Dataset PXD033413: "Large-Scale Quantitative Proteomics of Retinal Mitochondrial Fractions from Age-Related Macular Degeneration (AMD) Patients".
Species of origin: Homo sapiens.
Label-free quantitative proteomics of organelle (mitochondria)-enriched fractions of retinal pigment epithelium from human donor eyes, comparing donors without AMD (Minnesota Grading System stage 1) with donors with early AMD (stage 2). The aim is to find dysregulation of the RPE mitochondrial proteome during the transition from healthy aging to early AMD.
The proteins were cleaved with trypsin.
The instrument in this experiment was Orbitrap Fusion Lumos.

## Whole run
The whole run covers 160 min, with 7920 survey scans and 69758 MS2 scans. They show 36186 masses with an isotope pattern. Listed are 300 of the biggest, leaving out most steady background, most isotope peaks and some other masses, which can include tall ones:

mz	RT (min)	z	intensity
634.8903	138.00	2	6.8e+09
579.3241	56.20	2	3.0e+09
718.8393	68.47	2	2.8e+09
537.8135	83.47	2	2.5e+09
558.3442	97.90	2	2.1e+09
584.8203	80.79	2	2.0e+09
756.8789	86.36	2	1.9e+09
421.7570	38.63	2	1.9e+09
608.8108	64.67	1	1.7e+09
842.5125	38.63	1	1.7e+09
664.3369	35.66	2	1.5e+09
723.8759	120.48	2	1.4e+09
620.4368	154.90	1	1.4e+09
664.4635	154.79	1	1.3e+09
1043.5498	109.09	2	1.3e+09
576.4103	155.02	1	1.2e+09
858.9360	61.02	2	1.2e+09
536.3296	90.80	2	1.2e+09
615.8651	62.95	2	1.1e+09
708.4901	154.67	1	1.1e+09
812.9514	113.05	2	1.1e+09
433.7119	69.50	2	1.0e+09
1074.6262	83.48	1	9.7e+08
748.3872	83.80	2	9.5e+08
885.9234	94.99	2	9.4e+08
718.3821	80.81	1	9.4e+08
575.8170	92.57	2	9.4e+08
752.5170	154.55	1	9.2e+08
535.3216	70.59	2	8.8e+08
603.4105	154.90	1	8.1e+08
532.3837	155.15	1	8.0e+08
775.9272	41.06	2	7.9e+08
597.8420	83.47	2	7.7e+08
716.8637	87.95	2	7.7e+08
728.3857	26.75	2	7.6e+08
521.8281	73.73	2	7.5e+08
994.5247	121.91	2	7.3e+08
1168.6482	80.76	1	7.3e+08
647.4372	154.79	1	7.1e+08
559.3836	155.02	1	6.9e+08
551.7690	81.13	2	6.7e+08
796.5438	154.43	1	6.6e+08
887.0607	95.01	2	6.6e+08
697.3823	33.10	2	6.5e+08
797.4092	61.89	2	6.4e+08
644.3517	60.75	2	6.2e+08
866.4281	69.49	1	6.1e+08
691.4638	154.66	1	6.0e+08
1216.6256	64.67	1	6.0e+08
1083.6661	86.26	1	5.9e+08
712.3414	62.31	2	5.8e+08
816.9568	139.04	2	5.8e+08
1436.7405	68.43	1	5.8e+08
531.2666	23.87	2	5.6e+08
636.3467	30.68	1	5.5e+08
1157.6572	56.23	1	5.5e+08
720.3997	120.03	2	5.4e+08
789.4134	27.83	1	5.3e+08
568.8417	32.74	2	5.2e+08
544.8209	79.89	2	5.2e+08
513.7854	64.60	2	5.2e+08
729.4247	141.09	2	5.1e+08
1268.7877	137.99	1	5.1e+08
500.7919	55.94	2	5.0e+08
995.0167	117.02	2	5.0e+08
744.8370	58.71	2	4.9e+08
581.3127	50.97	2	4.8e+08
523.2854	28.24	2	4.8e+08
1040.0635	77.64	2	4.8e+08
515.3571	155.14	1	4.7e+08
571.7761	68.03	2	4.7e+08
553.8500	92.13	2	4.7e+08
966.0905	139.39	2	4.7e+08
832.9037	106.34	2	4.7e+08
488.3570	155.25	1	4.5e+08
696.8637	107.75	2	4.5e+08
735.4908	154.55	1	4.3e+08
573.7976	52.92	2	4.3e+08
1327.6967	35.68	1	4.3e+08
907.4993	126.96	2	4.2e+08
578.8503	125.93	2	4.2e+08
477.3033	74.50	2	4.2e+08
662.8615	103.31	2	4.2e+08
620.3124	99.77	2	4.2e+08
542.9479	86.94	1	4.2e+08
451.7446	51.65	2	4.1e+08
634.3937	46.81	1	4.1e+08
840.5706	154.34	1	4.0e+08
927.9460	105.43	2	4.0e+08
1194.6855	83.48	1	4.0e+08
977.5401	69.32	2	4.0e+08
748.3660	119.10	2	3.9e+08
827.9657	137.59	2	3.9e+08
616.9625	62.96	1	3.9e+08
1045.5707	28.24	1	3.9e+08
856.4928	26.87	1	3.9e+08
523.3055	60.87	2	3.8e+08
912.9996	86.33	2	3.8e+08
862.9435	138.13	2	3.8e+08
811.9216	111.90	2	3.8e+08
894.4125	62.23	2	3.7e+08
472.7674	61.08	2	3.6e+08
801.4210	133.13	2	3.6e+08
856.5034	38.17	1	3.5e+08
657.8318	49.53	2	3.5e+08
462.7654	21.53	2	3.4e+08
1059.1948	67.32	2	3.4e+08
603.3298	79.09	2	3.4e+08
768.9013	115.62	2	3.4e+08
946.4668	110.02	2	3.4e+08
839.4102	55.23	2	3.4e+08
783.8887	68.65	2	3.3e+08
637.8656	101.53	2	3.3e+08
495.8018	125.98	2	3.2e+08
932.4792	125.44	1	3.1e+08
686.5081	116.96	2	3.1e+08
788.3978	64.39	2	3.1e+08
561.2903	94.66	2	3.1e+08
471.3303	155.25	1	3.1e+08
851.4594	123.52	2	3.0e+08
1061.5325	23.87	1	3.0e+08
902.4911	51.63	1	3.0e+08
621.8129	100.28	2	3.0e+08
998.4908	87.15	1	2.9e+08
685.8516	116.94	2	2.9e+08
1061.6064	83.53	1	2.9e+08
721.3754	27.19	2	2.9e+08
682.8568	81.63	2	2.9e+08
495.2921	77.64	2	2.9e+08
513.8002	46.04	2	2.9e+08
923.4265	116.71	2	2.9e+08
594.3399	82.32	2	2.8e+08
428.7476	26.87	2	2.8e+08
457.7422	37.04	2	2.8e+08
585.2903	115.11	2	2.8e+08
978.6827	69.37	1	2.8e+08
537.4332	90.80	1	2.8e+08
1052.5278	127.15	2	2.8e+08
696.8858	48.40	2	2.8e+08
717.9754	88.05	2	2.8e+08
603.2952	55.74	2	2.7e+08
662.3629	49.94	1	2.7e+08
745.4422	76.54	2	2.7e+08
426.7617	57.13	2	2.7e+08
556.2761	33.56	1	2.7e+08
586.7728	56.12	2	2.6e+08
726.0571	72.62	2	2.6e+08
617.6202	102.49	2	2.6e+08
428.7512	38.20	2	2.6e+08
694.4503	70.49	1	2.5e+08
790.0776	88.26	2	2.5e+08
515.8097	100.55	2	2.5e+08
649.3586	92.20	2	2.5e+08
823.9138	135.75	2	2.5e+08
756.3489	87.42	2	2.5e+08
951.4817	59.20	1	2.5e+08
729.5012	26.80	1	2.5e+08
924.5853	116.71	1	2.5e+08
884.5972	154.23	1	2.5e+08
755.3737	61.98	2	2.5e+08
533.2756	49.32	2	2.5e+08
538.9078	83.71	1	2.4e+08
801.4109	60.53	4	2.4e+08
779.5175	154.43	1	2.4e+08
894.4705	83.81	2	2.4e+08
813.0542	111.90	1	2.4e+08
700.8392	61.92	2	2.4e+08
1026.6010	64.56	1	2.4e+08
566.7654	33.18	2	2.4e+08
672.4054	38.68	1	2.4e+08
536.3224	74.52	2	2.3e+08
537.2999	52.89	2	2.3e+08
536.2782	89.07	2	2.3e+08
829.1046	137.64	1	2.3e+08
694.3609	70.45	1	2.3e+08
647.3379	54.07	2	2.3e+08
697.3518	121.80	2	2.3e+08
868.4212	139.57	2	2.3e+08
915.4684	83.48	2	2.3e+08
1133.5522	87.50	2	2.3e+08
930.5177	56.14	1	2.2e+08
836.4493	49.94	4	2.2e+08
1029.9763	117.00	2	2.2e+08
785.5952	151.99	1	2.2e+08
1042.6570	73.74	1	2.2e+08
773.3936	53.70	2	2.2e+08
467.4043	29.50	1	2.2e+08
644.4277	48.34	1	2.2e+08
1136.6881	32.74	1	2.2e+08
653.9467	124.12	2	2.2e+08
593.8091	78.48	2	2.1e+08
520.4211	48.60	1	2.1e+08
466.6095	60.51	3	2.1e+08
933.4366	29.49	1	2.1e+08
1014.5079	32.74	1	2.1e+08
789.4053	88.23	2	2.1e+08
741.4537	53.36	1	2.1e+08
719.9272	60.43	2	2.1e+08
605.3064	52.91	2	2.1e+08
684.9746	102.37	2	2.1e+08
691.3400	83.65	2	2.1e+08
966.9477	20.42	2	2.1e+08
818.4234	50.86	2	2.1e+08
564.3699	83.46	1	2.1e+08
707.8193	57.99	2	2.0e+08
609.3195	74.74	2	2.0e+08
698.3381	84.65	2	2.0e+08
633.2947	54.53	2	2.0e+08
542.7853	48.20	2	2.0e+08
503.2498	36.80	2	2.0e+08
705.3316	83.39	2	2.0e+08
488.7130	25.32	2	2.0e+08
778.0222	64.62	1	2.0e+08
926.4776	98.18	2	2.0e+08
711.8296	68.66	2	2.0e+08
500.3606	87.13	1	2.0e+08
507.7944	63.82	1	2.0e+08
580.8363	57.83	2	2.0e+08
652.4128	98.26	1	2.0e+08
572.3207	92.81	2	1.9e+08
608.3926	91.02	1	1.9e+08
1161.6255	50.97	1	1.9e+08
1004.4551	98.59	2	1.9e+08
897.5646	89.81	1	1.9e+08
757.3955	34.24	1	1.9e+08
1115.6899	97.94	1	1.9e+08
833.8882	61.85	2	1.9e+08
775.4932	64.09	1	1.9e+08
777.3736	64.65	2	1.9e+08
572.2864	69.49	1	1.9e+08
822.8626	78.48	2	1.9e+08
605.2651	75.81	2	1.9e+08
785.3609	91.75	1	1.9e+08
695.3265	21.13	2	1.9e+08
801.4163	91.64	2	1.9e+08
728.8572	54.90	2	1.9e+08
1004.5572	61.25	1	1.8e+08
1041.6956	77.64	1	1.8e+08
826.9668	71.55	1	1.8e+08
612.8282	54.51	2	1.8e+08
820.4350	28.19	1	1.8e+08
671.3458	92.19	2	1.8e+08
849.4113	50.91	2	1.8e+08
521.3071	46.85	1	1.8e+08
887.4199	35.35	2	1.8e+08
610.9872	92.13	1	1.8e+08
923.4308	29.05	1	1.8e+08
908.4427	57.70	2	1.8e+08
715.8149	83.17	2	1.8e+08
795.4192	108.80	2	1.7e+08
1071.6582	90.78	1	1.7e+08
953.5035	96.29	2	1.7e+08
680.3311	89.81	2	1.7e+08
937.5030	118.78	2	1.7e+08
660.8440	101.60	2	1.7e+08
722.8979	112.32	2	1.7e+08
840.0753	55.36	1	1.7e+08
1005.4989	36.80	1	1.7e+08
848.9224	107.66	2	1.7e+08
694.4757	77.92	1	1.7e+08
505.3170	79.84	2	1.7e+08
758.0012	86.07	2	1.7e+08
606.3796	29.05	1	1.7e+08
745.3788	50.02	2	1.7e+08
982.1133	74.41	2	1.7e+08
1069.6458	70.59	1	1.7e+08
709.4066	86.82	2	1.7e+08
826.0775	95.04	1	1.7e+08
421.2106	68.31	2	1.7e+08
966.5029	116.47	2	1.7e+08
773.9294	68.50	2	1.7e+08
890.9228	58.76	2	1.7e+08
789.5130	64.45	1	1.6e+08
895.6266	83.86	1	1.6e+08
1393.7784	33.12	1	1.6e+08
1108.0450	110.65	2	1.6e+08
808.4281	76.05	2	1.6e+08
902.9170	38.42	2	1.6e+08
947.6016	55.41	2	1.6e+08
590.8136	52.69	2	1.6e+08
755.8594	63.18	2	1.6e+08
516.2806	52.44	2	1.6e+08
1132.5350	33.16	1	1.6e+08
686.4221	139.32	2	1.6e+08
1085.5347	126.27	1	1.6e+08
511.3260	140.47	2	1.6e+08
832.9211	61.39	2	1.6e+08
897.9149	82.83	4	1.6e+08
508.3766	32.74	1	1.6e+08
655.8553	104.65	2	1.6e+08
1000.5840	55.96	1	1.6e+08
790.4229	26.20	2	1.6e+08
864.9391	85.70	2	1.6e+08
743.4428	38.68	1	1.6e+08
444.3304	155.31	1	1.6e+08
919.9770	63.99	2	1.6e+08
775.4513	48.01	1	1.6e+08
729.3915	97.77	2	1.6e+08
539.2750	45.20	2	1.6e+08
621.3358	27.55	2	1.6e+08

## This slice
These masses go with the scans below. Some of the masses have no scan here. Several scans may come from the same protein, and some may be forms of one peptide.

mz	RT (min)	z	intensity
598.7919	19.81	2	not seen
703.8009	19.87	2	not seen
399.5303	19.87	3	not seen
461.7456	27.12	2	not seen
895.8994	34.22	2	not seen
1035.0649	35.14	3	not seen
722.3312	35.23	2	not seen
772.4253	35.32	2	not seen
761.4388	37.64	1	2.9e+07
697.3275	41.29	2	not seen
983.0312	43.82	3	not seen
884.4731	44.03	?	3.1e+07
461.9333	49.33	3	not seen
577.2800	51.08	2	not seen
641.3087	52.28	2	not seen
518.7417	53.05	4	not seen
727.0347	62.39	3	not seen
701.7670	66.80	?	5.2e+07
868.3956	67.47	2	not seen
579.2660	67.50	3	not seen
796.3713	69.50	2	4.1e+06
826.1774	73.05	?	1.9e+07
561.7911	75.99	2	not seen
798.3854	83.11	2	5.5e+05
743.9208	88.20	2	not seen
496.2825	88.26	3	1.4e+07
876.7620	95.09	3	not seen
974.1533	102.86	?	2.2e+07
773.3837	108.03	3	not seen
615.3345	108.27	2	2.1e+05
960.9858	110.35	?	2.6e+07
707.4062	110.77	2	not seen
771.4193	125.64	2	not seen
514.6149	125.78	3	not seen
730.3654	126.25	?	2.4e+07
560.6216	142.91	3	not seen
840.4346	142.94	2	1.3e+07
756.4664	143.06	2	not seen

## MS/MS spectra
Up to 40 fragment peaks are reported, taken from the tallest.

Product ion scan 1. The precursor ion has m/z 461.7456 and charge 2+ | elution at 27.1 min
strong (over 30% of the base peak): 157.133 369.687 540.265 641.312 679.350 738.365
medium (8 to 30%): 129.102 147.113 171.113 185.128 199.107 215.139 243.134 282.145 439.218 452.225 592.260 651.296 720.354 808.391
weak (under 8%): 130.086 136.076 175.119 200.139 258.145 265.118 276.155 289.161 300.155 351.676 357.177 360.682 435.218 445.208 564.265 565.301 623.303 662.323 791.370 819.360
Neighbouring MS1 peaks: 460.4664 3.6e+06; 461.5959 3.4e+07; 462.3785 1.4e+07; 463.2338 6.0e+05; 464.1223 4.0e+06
Top candidate: ALPTTYEK
Posterior probability: 0.99
Annotated peaks: 129.102 (y1-H2O) | 130.086 (y1-NH3) | 136.076 (immonium Y) | 147.113 (y1) | 157.133 (a2) | 171.113 (internal PT-CO) | 185.128 (b2) | 199.107 (internal PT) | 258.145 (y2-H2O) | 265.118 (internal TY) | 276.155 (y2) | 282.145 (internal PTT-H2O) | 300.155 (internal PTT) | 360.682 (y6-H2O 2+) | 369.687 (y6 2+) | 439.218 (y3) | 540.265 (y4) | 592.260 (internal PTTYE) | 623.303 (y5-H2O) | 641.312 (y5) | 720.354 (y6-H2O) | 738.365 (y6)
Looks chimeric with: IENIYNR/2 at m/z 461.24, with 175.119 (y1) | 243.134 (b2) | 289.161 (y2) | 357.177 (b3) | 452.225 (y3) | 679.350 (y5) | 808.391 (y6)

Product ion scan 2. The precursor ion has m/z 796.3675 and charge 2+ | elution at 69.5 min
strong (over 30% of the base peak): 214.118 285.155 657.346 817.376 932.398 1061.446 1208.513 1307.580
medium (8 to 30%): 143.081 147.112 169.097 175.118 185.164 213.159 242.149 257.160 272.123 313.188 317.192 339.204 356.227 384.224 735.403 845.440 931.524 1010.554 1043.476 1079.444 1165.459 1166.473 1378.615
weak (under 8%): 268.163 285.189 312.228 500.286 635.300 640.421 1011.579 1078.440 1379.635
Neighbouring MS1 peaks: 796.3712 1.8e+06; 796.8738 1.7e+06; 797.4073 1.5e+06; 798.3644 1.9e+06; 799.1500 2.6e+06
Top candidate: AAAAVFEDC[Carbamidomethyl]PGWAAR
Posterior probability: 0.99
Annotated peaks: 143.081 (b2) | 175.118 (y1) | 214.118 (b3) | 242.149 (internal AAV) | 257.160 (a4) | 285.155 (b4) | 313.188 (internal AAAV) | 317.192 (y3) | 356.227 (a5) | 384.224 (b5) | 657.346 (y6) | 817.376 (y7) | 932.398 (y8) | 1061.446 (y9) | 1208.513 (y10) | 1307.580 (y11) | 1378.615 (y12)

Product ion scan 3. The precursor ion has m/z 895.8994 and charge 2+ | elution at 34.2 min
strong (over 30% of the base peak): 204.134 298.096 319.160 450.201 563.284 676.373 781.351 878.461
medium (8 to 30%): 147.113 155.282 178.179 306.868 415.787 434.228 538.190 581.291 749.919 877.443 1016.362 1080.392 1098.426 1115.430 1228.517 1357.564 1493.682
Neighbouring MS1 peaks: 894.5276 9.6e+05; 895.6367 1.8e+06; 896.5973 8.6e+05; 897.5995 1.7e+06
Top candidate: C[Carbamidomethyl]HTC[Carbamidomethyl]QNGGTVILMDGK
Posterior probability: 0.99
Annotated peaks: 147.113 (y1) | 204.134 (y2) | 298.096 (b2) | 319.160 (y3) | 450.201 (y4) | 563.284 (y5) | 676.373 (y6) | 1016.362 (b9) | 1115.430 (b10) | 1228.517 (b11)

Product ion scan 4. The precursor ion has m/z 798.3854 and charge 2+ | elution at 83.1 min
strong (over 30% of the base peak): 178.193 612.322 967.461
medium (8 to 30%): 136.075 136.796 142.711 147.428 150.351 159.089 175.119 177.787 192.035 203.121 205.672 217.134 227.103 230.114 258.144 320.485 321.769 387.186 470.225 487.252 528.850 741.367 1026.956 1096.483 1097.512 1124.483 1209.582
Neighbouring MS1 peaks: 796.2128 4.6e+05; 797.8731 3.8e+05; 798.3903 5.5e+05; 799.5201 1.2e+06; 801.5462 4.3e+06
Top candidate: SGLELEPEEPPGWR
Posterior probability: 0.90
Annotated peaks: 159.089 (immonium W) | 175.119 (y1) | 227.103 (internal EP) | 258.144 (b3) | 387.186 (b4) | 612.322 (y5) | 741.367 (y6) | 967.461 (y8) | 1209.582 (y10)

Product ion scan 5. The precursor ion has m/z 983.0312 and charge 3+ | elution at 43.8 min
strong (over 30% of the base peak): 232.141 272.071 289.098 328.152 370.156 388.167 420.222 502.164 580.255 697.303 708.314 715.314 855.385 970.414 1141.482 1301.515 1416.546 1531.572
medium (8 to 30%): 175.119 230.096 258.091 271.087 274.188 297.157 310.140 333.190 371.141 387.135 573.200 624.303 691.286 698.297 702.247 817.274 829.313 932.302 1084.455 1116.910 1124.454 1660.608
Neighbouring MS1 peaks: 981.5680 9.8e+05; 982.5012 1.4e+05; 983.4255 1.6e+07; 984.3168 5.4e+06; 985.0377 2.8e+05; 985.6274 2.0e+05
Top candidate: QC[Carbamidomethyl]VPTEPC[Carbamidomethyl]EDAEDDC[Carbamidomethyl]GNDFQC[Carbamidomethyl]STGR
Posterior probability: 0.99
Annotated peaks: 175.119 (y1) | 230.096 (internal PC[Carbamidomethyl]-CO) | 232.141 (y2) | 258.091 (internal PC[Carbamidomethyl]) | 271.087 (b2-H2O) | 272.071 (b2-NH3) | 289.098 (b2) | 310.140 (internal PTE-H2O) | 328.152 (internal PTE) | 333.190 (y3) | 370.156 (b3-H2O) | 371.141 (b3-NH3) | 387.135 (internal EPC[Carbamidomethyl]) | 388.167 (b3) | 420.222 (y4) | 502.164 (internal PC[Carbamidomethyl]ED) | 573.200 (internal PC[Carbamidomethyl]EDA) | 580.255 (y5) | 691.286 (y6-NH3) | 697.303 (b6-H2O) | 702.247 (internal PC[Carbamidomethyl]EDAE) | 708.314 (y6) | 715.314 (b6) | 855.385 (y7) | 970.414 (y8) | 1084.455 (y9) | 1116.910 (y19 2+) | 1124.454 (y10-NH3) | 1141.482 (y10) | 1301.515 (y11) | 1416.546 (b12) | 1531.572 (b13) | 1660.608 (y14)

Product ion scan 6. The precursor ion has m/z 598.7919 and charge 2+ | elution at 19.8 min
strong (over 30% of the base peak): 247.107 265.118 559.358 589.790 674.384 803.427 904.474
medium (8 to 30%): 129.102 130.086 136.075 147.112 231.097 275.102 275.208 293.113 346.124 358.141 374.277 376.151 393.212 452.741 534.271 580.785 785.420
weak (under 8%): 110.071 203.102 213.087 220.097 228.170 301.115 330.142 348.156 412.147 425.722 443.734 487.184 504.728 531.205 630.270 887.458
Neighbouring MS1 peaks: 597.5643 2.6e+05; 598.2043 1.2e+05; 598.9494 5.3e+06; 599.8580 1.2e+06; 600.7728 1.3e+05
Top candidate: EYTEDGQVKK
Posterior probability: 0.99
Annotated peaks: 129.102 (y1-H2O) | 130.086 (y1-NH3) | 136.075 (immonium Y) | 147.112 (y1) | 203.102 (internal TE-CO) | 213.087 (internal TE-H2O) | 228.170 (internal VK) | 231.097 (internal TE) | 265.118 (a2) | 275.102 (b2-H2O) | 275.208 (y2) | 293.113 (b2) | 301.115 (internal DGQ) | 346.124 (internal TED) | 374.277 (y3) | 376.151 (b3-H2O) | 393.212 (y7-H2O 2+) | 443.734 (y8-H2O 2+) | 452.741 (y8 2+) | 534.271 (y9 2+) | 559.358 (y5) | 589.790 (precursor-H2O 2+) | 674.384 (y6) | 785.420 (y7-H2O) | 803.427 (y7) | 904.474 (y8)

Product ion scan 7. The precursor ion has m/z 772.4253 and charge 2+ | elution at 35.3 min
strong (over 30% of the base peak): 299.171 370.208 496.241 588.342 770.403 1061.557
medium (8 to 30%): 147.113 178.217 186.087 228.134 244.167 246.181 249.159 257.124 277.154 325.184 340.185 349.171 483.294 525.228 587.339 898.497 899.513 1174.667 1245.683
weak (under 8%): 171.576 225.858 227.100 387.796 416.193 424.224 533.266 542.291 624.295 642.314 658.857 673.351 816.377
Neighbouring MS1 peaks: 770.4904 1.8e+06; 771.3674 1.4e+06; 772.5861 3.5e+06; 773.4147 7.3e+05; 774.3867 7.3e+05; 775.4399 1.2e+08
Top candidate: INAAIYKPPSQDVK
Posterior probability: 0.99
Annotated peaks: 147.113 (y1) | 186.087 (internal NA) | 228.134 (b2) | 246.181 (y2) | 249.159 (internal IY-CO) | 257.124 (internal NAA) | 277.154 (internal IY) | 299.171 (b3) | 370.208 (b4) | 483.294 (b5) | 525.228 (internal PPSQD) | 624.295 (internal PPSQDV) | 658.857 (y12 2+) | 673.351 (y6) | 770.403 (y7) | 898.497 (y8) | 1061.557 (y9) | 1245.683 (y11)

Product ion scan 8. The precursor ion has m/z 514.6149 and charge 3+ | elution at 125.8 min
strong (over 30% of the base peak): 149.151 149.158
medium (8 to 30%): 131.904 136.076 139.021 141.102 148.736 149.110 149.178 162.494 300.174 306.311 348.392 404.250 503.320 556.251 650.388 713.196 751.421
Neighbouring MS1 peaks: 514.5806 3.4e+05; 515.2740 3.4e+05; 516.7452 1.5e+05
Top candidate: IWYGTGLTFVSGLK
Posterior probability: 0.90
Annotated peaks: 136.076 (immonium Y) | 300.174 (b2) | 404.250 (y4) | 503.320 (y5) | 650.388 (y6)

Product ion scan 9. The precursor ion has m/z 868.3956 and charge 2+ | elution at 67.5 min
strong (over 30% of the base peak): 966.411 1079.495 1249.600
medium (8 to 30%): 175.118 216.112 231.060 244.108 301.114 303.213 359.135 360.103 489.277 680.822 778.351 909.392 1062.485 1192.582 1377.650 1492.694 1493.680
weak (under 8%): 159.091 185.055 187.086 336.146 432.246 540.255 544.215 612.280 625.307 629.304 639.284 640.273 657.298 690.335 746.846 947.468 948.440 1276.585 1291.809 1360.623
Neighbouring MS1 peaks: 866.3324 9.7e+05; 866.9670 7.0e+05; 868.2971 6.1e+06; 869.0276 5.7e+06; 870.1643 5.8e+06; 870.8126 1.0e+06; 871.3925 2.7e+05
Top candidate: GWDQGLLGMC[Carbamidomethyl]EGEKR
Posterior probability: 0.99
Annotated peaks: 159.091 (immonium W) | 175.118 (y1) | 216.112 (a2) | 244.108 (b2) | 301.114 (internal DQG) | 303.213 (y2) | 359.135 (b3) | 489.277 (y4) | 540.255 (y9 2+) | 544.215 (b5) | 625.307 (y11 2+) | 629.304 (a6) | 639.284 (b6-H2O) | 640.273 (b6-NH3) | 657.298 (b6) | 680.822 (y12-NH3 2+) | 746.846 (y13 2+) | 778.351 (y6) | 909.392 (y7) | 966.411 (y8) | 1079.495 (y9) | 1192.582 (y10) | 1249.600 (y11) | 1360.623 (y12-NH3) | 1377.650 (y12) | 1492.694 (y13)

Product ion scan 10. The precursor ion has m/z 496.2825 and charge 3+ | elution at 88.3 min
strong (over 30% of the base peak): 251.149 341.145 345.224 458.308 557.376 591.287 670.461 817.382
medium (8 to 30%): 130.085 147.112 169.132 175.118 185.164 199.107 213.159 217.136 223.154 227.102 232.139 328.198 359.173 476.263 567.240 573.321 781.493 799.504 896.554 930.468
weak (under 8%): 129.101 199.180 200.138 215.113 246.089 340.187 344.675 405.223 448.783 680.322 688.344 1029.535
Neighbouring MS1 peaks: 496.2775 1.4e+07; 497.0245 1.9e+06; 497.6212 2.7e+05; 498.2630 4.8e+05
Top candidate: HLPGADPELVLLGR
Posterior probability: 0.99
Annotated peaks: 175.118 (y1) | 185.164 (internal LV-CO) | 199.107 (internal PE-CO) | 213.159 (internal LV) | 215.113 (y2-NH3) | 223.154 (a2) | 227.102 (internal PE) | 232.139 (y2) | 251.149 (b2) | 328.198 (y3-NH3) | 340.187 (internal PEL) | 341.145 (internal PGAD) | 344.675 (b7 2+) | 345.224 (y3) | 405.223 (b4) | 448.783 (y8 2+) | 458.308 (y4) | 476.263 (b5) | 557.376 (y5) | 567.240 (internal PGADPE) | 591.287 (b6) | 670.461 (y6) | 688.344 (b7) | 781.493 (y7-H2O) | 799.504 (y7) | 817.382 (b8) | 896.554 (y8) | 930.468 (b9) | 1029.535 (b10)

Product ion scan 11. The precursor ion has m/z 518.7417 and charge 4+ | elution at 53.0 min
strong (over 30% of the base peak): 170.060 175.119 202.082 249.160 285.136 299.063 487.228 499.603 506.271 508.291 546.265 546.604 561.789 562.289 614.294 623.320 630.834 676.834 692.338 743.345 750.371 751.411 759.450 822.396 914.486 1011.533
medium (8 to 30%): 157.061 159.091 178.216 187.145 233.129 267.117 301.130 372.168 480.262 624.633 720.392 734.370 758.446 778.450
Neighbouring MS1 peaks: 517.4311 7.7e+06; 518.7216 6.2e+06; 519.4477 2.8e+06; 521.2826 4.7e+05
Top candidate: SNAYHFPDEPYKDGYIR
Posterior probability: 0.99
Annotated peaks: 175.119 (y1) | 202.082 (b2) | 285.136 (internal HF) | 301.130 (internal YH) | 372.168 (internal AYH) | 506.271 (y8 2+) | 508.291 (y4) | 546.265 (y13 3+) | 546.604 (y13 3+ iso1) | 561.789 (y9-H2O 2+) | 562.289 (y9-NH3 2+) | 623.320 (y5) | 676.834 (y11 2+) | 750.371 (y12 2+) | 751.411 (y6) | 914.486 (y7) | 1011.533 (y8)

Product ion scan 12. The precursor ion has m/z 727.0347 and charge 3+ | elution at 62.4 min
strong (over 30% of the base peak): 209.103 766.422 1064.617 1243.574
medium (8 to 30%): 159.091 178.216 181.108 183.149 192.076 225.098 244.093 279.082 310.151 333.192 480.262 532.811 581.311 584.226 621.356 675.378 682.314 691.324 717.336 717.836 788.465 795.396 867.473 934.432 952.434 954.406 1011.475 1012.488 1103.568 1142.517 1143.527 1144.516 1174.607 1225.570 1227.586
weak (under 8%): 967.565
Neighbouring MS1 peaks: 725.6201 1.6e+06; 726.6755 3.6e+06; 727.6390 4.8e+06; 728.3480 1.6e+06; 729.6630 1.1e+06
Top candidate: SHQAC[Carbamidomethyl]PITGYPTEVQHLIK
Posterior probability: 0.90
Annotated peaks: 225.098 (b2) | 532.811 (y9 2+) | 584.226 (b5) | 934.432 (b9-H2O) | 952.434 (b9) | 967.565 (y8) | 1064.617 (y9)
Looks chimeric with: AHTMTDDVTFWK/2 at m/z 726.33, with 209.103 (b2) | 310.151 (b3) | 333.192 (y2) | 480.262 (y3) | 581.311 (y4) | 1011.475 (y8) | 1142.517 (y9) | 1243.574 (y10)

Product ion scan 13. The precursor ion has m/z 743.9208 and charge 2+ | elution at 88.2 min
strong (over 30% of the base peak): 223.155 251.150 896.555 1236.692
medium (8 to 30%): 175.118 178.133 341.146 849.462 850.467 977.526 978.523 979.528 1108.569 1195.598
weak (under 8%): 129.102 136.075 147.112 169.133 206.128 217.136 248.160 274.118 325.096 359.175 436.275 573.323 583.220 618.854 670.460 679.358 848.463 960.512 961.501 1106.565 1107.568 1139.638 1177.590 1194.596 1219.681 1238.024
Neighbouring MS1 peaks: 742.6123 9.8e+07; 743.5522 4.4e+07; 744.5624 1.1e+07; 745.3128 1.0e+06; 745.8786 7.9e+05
Same neutral mass as scan 10, in a different charge state and at about the same time. Recurring here: that scan's b2, y1, y6 and y8.
Top candidate: HLPGADPELVLLGR
Posterior probability: 0.90
Annotated peaks: 175.118 (y1) | 223.155 (a2) | 251.150 (b2) | 341.146 (internal PGAD) | 618.854 (y12 2+) | 670.460 (y6) | 896.555 (y8) | 1139.638 (y11) | 1236.692 (y12)

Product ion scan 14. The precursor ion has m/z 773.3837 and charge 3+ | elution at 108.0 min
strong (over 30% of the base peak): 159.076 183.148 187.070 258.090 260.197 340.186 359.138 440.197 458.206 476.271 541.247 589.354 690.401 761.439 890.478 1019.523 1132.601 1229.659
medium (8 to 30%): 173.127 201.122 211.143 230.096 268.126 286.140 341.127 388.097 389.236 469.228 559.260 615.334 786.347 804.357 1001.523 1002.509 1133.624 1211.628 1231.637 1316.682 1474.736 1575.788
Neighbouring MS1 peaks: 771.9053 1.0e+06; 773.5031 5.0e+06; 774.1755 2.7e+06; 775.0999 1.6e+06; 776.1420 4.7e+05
Top candidate: GEVPC[Carbamidomethyl]TVTSASPLEEATLSELK
Posterior probability: 0.99
Annotated peaks: 159.076 (a2) | 173.127 (internal TV-CO) | 183.148 (internal PL-CO) | 187.070 (b2) | 201.122 (internal TV) | 211.143 (internal PL) | 230.096 (internal PC[Carbamidomethyl]-CO) | 258.090 (internal PC[Carbamidomethyl]) | 260.197 (y2) | 268.126 (b3-H2O) | 286.140 (b3) | 340.186 (internal PLE) | 341.127 (internal PC[Carbamidomethyl]T-H2O) | 359.138 (internal PC[Carbamidomethyl]T) | 389.236 (y3) | 458.206 (internal VPC[Carbamidomethyl]T) | 469.228 (internal PLEE) | 476.271 (y4) | 589.354 (y5) | 615.334 (y11 2+) | 690.401 (y6) | 761.439 (y7) | 890.478 (y8) | 1001.523 (y9-H2O) | 1002.509 (y9-NH3) | 1019.523 (y9) | 1132.601 (y10) | 1229.659 (y11) | 1316.682 (y12) | 1575.788 (y15)

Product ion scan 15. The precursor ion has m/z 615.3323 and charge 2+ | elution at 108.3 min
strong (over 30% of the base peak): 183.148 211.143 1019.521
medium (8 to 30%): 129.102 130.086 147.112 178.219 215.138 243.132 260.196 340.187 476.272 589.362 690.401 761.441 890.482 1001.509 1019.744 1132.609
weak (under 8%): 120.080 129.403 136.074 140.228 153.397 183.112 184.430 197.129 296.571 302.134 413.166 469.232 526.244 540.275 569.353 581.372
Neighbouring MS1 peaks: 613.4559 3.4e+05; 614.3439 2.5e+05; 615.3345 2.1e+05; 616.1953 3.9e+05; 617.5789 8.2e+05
Compared with scan 14, this peptide measures about 1088.48 Da lighter. Recurring here: that scan's y2, y4, y5, y6, y7, y8, y9 and y10.
Top candidate: PLEEATLSELK
Posterior probability: 0.99
Annotated peaks: 129.102 (y1-H2O) | 130.086 (y1-NH3) | 147.112 (y1) | 183.148 (a2) | 197.129 (internal TL-H2O) | 211.143 (b2) | 215.138 (internal TL) | 243.132 (internal LE) | 260.196 (y2) | 302.134 (internal EAT) | 340.187 (b3) | 469.232 (b4) | 476.272 (y4) | 540.275 (b5) | 589.362 (y5) | 690.401 (y6) | 761.441 (y7) | 890.482 (y8) | 1001.509 (y9-H2O) | 1019.521 (y9) | 1132.609 (y10)

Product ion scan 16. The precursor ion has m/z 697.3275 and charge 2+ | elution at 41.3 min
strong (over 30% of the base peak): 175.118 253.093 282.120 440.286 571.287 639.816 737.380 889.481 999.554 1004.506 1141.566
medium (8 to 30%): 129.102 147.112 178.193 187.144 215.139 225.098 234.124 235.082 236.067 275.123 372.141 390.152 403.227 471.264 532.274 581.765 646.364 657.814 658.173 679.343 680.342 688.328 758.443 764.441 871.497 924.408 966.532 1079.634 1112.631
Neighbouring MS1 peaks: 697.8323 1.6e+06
Top candidate: DHHDMLLEVER
Posterior probability: 0.99
Annotated peaks: 175.118 (y1) | 225.098 (a2) | 235.082 (b2-H2O) | 253.093 (b2) | 275.123 (internal HH) | 372.141 (b3-H2O) | 390.152 (b3) | 403.227 (y3) | 532.274 (y4) | 571.287 (y9 2+) | 639.816 (y10 2+) | 688.328 (precursor-H2O 2+) | 758.443 (y6) | 889.481 (y7) | 1004.506 (y8) | 1141.566 (y9)

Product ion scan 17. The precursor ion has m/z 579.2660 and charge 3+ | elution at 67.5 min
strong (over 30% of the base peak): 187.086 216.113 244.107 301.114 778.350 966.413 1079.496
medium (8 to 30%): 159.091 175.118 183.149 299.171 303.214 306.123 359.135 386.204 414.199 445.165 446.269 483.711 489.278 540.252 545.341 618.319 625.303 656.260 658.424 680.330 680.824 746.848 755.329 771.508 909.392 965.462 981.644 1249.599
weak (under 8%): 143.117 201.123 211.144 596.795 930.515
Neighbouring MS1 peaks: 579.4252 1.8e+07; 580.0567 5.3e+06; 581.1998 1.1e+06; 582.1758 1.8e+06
Same neutral mass as scan 9, in a different charge state and at about the same time. Recurring here: scan 9's y6, y7, y8, y9, y9 2+, y11, y11 2+ and y13 2+.
Top candidate: GWDQGLLGMC[Carbamidomethyl]EGEKR
Posterior probability: 0.99
Annotated peaks: 159.091 (immonium W) | 175.118 (y1) | 216.113 (a2) | 244.107 (b2) | 299.171 (internal QGL) | 301.114 (internal DQG) | 303.214 (y2) | 359.135 (b3) | 414.199 (internal DQGL) | 483.711 (y8 2+) | 489.278 (y4) | 540.252 (y9 2+) | 596.795 (y10 2+) | 618.319 (y5) | 625.303 (y11 2+) | 680.330 (y12-H2O 2+) | 680.824 (y12-NH3 2+) | 746.848 (y13 2+) | 778.350 (y6) | 909.392 (y7) | 966.413 (y8) | 1079.496 (y9) | 1249.599 (y11)

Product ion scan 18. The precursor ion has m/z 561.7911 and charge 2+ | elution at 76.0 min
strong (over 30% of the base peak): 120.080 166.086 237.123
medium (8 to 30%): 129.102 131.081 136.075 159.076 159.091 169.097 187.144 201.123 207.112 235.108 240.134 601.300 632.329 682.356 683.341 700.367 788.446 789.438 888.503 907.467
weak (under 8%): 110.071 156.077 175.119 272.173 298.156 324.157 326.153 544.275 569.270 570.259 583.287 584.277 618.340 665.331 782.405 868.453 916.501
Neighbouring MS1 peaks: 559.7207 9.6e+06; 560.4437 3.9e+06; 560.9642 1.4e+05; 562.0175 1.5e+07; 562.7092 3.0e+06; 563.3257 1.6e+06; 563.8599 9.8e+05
Top candidate: LSNTQGVVSAF
Posterior probability: 0.99
Annotated peaks: 120.080 (immonium F) | 131.081 (internal SA-CO) | 159.076 (internal SA) | 166.086 (y1) | 201.123 (b2) | 237.123 (y2) | 324.157 (y3) | 544.275 (b5) | 583.287 (b6-H2O) | 584.277 (b6-NH3) | 601.300 (b6) | 682.356 (b7-H2O) | 683.341 (b7-NH3) | 700.367 (b7) | 782.405 (b8-NH3) | 868.453 (b9-H2O)

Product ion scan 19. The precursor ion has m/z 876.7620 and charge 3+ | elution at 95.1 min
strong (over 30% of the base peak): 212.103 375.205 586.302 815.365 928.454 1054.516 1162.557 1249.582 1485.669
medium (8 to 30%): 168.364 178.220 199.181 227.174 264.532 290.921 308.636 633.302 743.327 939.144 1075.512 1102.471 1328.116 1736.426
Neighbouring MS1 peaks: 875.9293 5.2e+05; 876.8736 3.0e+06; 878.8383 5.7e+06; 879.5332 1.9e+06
Top candidate: ILERSHSTEPN[Deamidated]LSSFLNDPNPMK via the M+1 peak
Posterior probability: 0.90
Annotated peaks: 199.181 (a2) | 212.103 (internal PN) | 227.174 (b2) | 375.205 (y3) | 586.302 (y5) | 633.302 (b11 2+) | 815.365 (y7) | 928.454 (y8) | 1075.512 (y9) | 1162.557 (y10) | 1249.582 (y11)

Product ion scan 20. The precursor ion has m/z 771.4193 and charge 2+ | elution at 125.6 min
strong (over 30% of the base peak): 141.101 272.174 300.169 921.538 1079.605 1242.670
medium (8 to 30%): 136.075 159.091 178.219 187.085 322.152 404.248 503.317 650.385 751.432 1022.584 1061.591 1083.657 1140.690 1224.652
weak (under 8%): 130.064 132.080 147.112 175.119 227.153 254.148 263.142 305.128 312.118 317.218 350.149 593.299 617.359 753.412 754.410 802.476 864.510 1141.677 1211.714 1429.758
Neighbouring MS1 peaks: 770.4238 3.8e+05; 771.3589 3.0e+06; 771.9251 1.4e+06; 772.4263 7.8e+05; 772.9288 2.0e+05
Same neutral mass as scan 8, in a different charge state and at about the same time. The peaks in common include that scan's b2, y4, y5 and y6.
Top candidate: IWYGTGLTFVSGLK
Posterior probability: 0.99
Annotated peaks: 136.075 (immonium Y) | 147.112 (y1) | 159.091 (immonium W) | 272.174 (a2) | 300.169 (b2) | 317.218 (y3) | 322.152 (internal WY-CO) | 350.149 (internal WY) | 404.248 (y4) | 503.317 (y5) | 650.385 (y6) | 751.432 (y7) | 864.510 (y8) | 921.538 (y9) | 1022.584 (y10) | 1061.591 (y11-H2O) | 1079.605 (y11) | 1224.652 (y12-H2O) | 1242.670 (y12)

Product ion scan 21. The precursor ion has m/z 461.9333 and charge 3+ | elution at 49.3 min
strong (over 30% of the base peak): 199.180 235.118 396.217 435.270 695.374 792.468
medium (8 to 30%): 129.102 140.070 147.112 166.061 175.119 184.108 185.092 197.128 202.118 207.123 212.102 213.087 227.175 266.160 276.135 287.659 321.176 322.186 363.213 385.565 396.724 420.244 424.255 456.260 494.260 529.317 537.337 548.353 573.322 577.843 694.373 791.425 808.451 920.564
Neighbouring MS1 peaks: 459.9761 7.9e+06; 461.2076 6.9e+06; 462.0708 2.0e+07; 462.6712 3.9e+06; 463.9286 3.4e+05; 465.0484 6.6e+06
Top candidate: QTPHKPFLLFR
Posterior probability: 0.99
Annotated peaks: 175.119 (y1) | 202.118 (a2) | 212.102 (b2-H2O) | 213.087 (b2-NH3) | 287.659 (b5-H2O 2+) | 322.186 (y2) | 363.213 (internal PHK) | 385.565 (y9 3+) | 435.270 (y3) | 456.260 (precursor-NH3 3+) | 529.317 (y8 2+) | 548.353 (y4) | 577.843 (y9 2+) | 792.468 (y6) | 920.564 (y7)
Looks chimeric with: IIFQVSSK/2 at m/z 461.27, with 147.112 (y1) | 227.175 (b2) | 321.176 (y3) | 420.244 (y4) | 695.374 (y6) | 808.451 (y7)

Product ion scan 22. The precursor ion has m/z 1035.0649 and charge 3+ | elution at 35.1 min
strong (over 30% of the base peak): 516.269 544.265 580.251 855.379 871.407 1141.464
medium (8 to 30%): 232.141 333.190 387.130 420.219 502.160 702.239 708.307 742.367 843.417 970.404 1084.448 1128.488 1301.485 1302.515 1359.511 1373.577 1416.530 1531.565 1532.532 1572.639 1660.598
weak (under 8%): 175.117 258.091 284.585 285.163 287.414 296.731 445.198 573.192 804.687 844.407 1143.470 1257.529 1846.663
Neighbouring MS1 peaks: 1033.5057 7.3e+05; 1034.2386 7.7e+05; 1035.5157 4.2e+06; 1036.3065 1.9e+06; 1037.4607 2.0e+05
Against scan 5, this peptide measures about 156.10 Da heavier. The peaks in common include that scan's y4, y5, y6, y7, y8, y9, y10 and y14. Moved by the same mass: that scan's b2 to 445.198 (b3 here), b3 to 544.265 (b4 here), b6 to 871.407 (b7 here), b12 to 1572.639 (b13 here).
Top candidate: RQC[Carbamidomethyl]VPTEPC[Carbamidomethyl]EDAEDDC[Carbamidomethyl]GNDFQC[Carbamidomethyl]STGR
Posterior probability: 0.99
Annotated peaks: 175.117 (y1) | 232.141 (y2) | 258.091 (internal PC[Carbamidomethyl]) | 285.163 (b2) | 333.190 (y3) | 387.130 (internal EPC[Carbamidomethyl]) | 420.219 (y4) | 445.198 (b3) | 502.160 (internal PC[Carbamidomethyl]ED) | 516.269 (a4) | 544.265 (b4) | 580.251 (y5) | 702.239 (internal PC[Carbamidomethyl]EDAE) | 708.307 (y6) | 742.367 (b6) | 843.417 (a7) | 855.379 (y7) | 871.407 (b7) | 970.404 (y8) | 1084.448 (y9) | 1128.488 (b9) | 1141.464 (y10) | 1257.529 (b10) | 1301.485 (y11) | 1416.530 (y12) | 1531.565 (y13) | 1572.639 (b13) | 1660.598 (y14) | 1846.663 (y16)

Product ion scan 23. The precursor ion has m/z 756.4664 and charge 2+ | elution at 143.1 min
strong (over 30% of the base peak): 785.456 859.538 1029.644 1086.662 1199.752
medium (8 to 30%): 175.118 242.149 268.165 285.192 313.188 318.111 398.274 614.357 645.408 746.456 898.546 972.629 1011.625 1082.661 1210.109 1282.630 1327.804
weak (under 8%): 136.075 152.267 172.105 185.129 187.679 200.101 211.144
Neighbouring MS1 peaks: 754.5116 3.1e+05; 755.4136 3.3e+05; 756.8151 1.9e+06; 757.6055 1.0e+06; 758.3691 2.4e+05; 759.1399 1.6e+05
Top candidate: IAGALGGLLTPLFLR
Posterior probability: 0.99
Annotated peaks: 175.118 (y1) | 185.129 (b2) | 200.101 (internal AGA) | 211.144 (internal PL) | 242.149 (b3) | 285.192 (a4) | 313.188 (b4) | 645.408 (y5) | 746.456 (y6) | 859.538 (y7) | 972.629 (y8) | 1011.625 (y9-H2O) | 1029.644 (y9) | 1086.662 (y10) | 1199.752 (y11) | 1327.804 (y13)

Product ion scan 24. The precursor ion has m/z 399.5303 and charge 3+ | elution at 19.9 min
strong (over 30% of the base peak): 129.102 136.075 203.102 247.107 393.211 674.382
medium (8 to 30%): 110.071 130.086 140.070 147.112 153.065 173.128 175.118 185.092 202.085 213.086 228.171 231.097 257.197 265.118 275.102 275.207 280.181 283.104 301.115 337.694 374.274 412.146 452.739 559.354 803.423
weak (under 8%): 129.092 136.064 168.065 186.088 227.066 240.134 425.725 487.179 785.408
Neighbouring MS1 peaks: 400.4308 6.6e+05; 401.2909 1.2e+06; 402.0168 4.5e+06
The same neutral mass as scan 6, at another charge and at about the same time. Shared peaks include scan 6's y1, y2, y3, y5, y6, y7 and y8 2+.
Top candidate: EYTEDGQVKK
Posterior probability: 0.99
Annotated peaks: 129.102 (y1-H2O) | 130.086 (y1-NH3) | 136.075 (immonium Y) | 147.112 (y1) | 186.088 (internal GQ) | 203.102 (internal TE-CO) | 213.086 (internal TE-H2O) | 228.171 (internal VK) | 231.097 (internal TE) | 257.197 (y2-H2O) | 265.118 (a2) | 275.102 (b2-H2O) | 275.207 (y2) | 280.181 (y5 2+) | 301.115 (internal DGQ) | 337.694 (y6 2+) | 374.274 (y3) | 393.211 (y7-H2O 2+) | 452.739 (y8 2+) | 559.354 (y5) | 674.382 (y6) | 785.408 (y7-H2O) | 803.423 (y7)

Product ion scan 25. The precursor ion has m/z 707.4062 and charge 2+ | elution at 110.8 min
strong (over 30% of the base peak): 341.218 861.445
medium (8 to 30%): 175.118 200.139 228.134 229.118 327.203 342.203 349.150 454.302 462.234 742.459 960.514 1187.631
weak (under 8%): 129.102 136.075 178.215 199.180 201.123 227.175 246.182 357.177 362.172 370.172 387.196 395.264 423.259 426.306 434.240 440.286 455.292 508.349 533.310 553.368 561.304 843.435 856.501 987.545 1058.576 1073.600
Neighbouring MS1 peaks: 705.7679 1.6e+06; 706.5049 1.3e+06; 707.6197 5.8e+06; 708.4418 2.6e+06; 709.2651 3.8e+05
Top candidate: LLNLVPTYIPDR
Posterior probability: 0.99
Annotated peaks: 136.075 (immonium Y) | 175.118 (y1) | 199.180 (a2) | 200.139 (internal LN-CO) | 227.175 (b2) | 228.134 (internal LN) | 327.203 (internal NLV) | 341.218 (b3) | 362.172 (internal PTY) | 370.172 (y3-NH3) | 387.196 (y3) | 426.306 (a4) | 440.286 (internal LNLV) | 454.302 (b4) | 553.368 (b5) | 843.435 (y7-H2O) | 861.445 (y7) | 960.514 (y8) | 1073.600 (y9) | 1187.631 (y10)

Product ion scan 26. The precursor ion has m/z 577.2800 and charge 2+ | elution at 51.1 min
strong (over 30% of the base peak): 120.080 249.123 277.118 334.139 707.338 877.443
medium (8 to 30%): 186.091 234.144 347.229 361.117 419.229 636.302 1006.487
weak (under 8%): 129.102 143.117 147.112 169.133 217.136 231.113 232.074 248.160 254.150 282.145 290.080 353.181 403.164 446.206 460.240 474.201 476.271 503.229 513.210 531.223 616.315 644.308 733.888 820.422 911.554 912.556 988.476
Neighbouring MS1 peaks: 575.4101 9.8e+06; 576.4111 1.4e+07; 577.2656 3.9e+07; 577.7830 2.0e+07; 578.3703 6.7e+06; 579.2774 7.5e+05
Top candidate: FEGIAC[Carbamidomethyl]EISK
Posterior probability: 0.99
Annotated peaks: 120.080 (immonium F) | 129.102 (y1-H2O) | 147.112 (y1) | 232.074 (internal AC[Carbamidomethyl]) | 234.144 (y2) | 249.123 (a2) | 277.118 (b2) | 290.080 (internal C[Carbamidomethyl]E) | 334.139 (b3) | 347.229 (y3) | 361.117 (internal AC[Carbamidomethyl]E) | 403.164 (internal C[Carbamidomethyl]EI) | 474.201 (internal IAC[Carbamidomethyl]E) | 476.271 (y4) | 636.302 (y5) | 707.338 (y6) | 820.422 (y7) | 877.443 (y8) | 988.476 (y9-H2O) | 1006.487 (y9)

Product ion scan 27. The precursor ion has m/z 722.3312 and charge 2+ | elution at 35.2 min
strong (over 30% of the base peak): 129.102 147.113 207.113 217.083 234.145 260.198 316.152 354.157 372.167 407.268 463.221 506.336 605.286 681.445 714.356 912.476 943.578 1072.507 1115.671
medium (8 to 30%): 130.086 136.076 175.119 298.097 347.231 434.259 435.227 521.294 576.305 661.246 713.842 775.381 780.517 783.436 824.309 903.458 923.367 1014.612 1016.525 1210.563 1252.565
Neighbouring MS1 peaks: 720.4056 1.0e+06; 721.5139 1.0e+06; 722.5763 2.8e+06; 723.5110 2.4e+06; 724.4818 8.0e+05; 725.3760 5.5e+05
Top candidate: SFHC[Carbamidomethyl]EYVSSLSK
Posterior probability: 0.99
Annotated peaks: 129.102 (y1-H2O) | 130.086 (y1-NH3) | 136.076 (immonium Y) | 147.113 (y1) | 207.113 (a2) | 234.145 (y2) | 347.231 (y3) | 354.157 (b3-H2O) | 372.167 (b3) | 434.259 (y4) | 521.294 (y5) | 605.286 (y10 2+) | 661.246 (b5) | 783.436 (y7) | 824.309 (b6) | 912.476 (y8) | 923.367 (b7) | 1072.507 (y9)

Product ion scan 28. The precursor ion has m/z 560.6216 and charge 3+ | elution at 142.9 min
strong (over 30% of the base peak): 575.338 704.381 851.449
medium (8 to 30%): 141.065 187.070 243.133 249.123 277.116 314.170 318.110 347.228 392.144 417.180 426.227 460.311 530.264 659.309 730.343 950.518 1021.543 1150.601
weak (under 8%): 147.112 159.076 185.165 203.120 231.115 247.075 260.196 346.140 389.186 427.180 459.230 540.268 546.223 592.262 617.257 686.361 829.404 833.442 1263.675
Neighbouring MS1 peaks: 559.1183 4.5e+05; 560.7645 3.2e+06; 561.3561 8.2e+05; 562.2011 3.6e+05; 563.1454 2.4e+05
Top candidate: ADMVIEAVFEDLSLK
Posterior probability: 0.99
Annotated peaks: 147.112 (y1) | 159.076 (a2) | 187.070 (b2) | 203.120 (internal MV-CO) | 231.115 (internal MV) | 243.133 (internal IE) | 247.075 (internal DM) | 249.123 (internal FE-CO) | 260.196 (y2) | 277.116 (internal FE) | 314.170 (internal IEA) | 318.110 (b3) | 346.140 (internal DMV) | 347.228 (y3) | 389.186 (a4) | 392.144 (internal FED) | 417.180 (b4) | 426.227 (y7 2+) | 460.311 (y4) | 530.264 (b5) | 575.338 (y5) | 659.309 (b6) | 686.361 (y6-H2O) | 704.381 (y6) | 730.343 (b7) | 829.404 (b8) | 833.442 (y7-H2O) | 851.449 (y7) | 950.518 (y8) | 1021.543 (y9) | 1150.601 (y10) | 1263.675 (y11)

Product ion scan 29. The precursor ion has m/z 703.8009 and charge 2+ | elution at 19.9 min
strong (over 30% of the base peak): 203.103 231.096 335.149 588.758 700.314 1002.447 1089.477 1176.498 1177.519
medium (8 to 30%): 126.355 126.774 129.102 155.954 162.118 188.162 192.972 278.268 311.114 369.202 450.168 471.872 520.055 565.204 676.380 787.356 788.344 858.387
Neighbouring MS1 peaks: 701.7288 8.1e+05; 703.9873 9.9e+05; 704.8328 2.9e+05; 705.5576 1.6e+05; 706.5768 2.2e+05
Top candidate: TESSGSASHIDC[Carbamidomethyl]R
Posterior probability: 0.99
Annotated peaks: 203.103 (a2) | 231.096 (b2) | 335.149 (y2) | 450.168 (y3) | 588.758 (y11 2+) | 700.314 (y5) | 787.356 (y6) | 858.387 (y7) | 1002.447 (y9) | 1089.477 (y10) | 1176.498 (y11)

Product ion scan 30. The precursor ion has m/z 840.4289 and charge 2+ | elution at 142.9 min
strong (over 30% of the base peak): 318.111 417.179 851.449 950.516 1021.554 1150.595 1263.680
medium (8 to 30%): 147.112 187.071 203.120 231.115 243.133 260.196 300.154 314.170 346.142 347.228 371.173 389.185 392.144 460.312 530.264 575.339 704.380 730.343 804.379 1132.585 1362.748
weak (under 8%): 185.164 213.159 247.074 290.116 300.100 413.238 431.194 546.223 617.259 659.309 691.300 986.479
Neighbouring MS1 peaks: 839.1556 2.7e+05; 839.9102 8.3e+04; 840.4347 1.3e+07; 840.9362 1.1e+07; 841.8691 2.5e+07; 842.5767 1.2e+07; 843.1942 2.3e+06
The same neutral mass as scan 28, in a different charge state and at about the same time. Recurring here: that scan's y4, y5, y6, y7, y8, y9, y10 and y11.
Top candidate: ADMVIEAVFEDLSLK
Posterior probability: 0.99
Annotated peaks: 147.112 (y1) | 185.164 (internal VI-CO) | 187.071 (b2) | 203.120 (internal MV-CO) | 213.159 (internal VI) | 231.115 (internal MV) | 243.133 (internal IE) | 247.074 (internal DM) | 260.196 (y2) | 290.116 (a3) | 300.100 (b3-H2O) | 300.154 (internal EAV) | 314.170 (internal IEA) | 318.111 (b3) | 346.142 (internal DMV) | 347.228 (y3) | 389.185 (a4) | 392.144 (internal FED) | 413.238 (internal VIEA) | 417.179 (b4) | 460.312 (y4) | 530.264 (b5) | 575.339 (y5) | 659.309 (b6) | 704.380 (y6) | 730.343 (b7) | 851.449 (y7) | 950.516 (y8) | 1021.554 (y9) | 1132.585 (y10-H2O) | 1150.595 (y10) | 1263.680 (y11) | 1362.748 (y12)

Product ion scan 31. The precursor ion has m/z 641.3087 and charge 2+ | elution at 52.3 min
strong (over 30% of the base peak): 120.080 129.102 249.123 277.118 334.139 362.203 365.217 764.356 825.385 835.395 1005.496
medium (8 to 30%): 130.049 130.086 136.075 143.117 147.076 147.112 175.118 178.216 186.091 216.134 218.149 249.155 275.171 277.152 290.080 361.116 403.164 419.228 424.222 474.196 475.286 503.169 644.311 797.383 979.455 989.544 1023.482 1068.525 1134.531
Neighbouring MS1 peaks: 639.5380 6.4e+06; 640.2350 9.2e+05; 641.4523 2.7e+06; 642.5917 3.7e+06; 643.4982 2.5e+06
Against scan 26, the neutral mass is about 128.06 Da heavier. Shared peaks include that scan's b2 and b3. Shifted by that mass: that scan's y1 to 275.171 (y2 here), y2 to 362.203 (y3 here), y3 to 475.286 (y4 here), y5 to 764.356 (y6 here), y6 to 835.395 (y7 here).
Top candidate: FEGIAC[Carbamidomethyl]EISKQ
Posterior probability: 0.99
Annotated peaks: 120.080 (immonium F) | 130.049 (y1-NH3) | 147.076 (y1) | 216.134 (internal SK) | 249.123 (a2) | 275.171 (y2) | 277.118 (b2) | 290.080 (internal C[Carbamidomethyl]E) | 334.139 (b3) | 361.116 (internal AC[Carbamidomethyl]E) | 362.203 (y3) | 403.164 (internal C[Carbamidomethyl]EI) | 475.286 (y4) | 764.356 (y6) | 835.395 (y7) | 1005.496 (y9)

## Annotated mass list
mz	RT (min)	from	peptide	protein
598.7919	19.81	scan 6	EYTEDGQVKK	TMEM43
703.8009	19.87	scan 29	TESSGSASHIDC[Carbamidomethyl]R	C9
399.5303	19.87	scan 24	EYTEDGQVKK	TMEM43
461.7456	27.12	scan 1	ALPTTYEK	C9
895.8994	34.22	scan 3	C[Carbamidomethyl]HTC[Carbamidomethyl]QNGGTVILMDGK	C9
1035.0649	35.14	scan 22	RQC[Carbamidomethyl]VPTEPC[Carbamidomethyl]EDAEDDC[Carbamidomethyl]GNDFQC[Carbamidomethyl]STGR	C9
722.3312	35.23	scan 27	SFHC[Carbamidomethyl]EYVSSLSK	ATP6AP1
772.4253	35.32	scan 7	INAAIYKPPSQDVK	MYO7A
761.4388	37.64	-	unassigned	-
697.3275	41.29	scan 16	DHHDMLLEVER	MYO7A
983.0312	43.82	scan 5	QC[Carbamidomethyl]VPTEPC[Carbamidomethyl]EDAEDDC[Carbamidomethyl]GNDFQC[Carbamidomethyl]STGR	C9
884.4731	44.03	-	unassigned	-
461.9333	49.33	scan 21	QTPHKPFLLFR	SLC27A2
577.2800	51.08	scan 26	FEGIAC[Carbamidomethyl]EISK	C9
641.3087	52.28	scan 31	FEGIAC[Carbamidomethyl]EISKQ	C9
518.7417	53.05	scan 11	SNAYHFPDEPYKDGYIR	UFSP2
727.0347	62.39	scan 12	SHQAC[Carbamidomethyl]PITGYPTEVQHLIK	PEX12
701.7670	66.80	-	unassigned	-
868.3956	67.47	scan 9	GWDQGLLGMC[Carbamidomethyl]EGEKR	FKBP2
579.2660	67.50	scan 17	GWDQGLLGMC[Carbamidomethyl]EGEKR	FKBP2
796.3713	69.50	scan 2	AAAAVFEDC[Carbamidomethyl]PGWAAR	CHADL
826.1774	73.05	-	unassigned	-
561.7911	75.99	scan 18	LSNTQGVVSAF	ATP5PO
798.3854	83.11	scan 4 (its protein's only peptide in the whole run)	SGLELEPEEPPGWR	ARHGEF1 (rests on one peptide)
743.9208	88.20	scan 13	HLPGADPELVLLGR	SELENOM
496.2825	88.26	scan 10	HLPGADPELVLLGR	SELENOM
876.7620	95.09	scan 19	ILERSHSTEPN[Deamidated]LSSFLNDPNPMK via the M+1 peak	LIMCH1
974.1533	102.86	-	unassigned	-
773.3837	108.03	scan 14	GEVPC[Carbamidomethyl]TVTSASPLEEATLSELK	ATP5PO
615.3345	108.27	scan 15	PLEEATLSELK	ATP5PO
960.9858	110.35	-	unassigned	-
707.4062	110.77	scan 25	LLNLVPTYIPDR	MYO7A
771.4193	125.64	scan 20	IWYGTGLTFVSGLK	SLC27A2
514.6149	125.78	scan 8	IWYGTGLTFVSGLK	SLC27A2
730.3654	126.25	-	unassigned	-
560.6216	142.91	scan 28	ADMVIEAVFEDLSLK	HADHA
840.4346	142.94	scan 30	ADMVIEAVFEDLSLK	HADHA
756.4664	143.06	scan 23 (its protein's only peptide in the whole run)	IAGALGGLLTPLFLR	TMEM161A (rests on one peptide)

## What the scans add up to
- Scans 1, 3, 5, 22, 26, 29 and 31: 7 peptides of Complement component C9 (C9, P02748). These scans cover residues 32-44, 86-111, 325-332, 510-525 and 534-544 of its 559 residues.
- Scans 7, 16 and 25: 3 peptides of Unconventional myosin-VIIa (MYO7A, Q13402). These scans cover residues 414-427, 730-740 and 1409-1420 of its 2215 residues.
- Scans 8, 20 and 21: 2 peptides of Long-chain fatty acid transport protein 2 (SLC27A2, O14975). These scans cover residues 65-75 and 242-255 of its 620 residues.
- Scans 14, 15 and 18: 3 peptides of ATP synthase peripheral stalk subunit OSCP, mitochondrial (ATP5PO, P48047). These scans cover residues 118-128 and 137-158 of its 213 residues.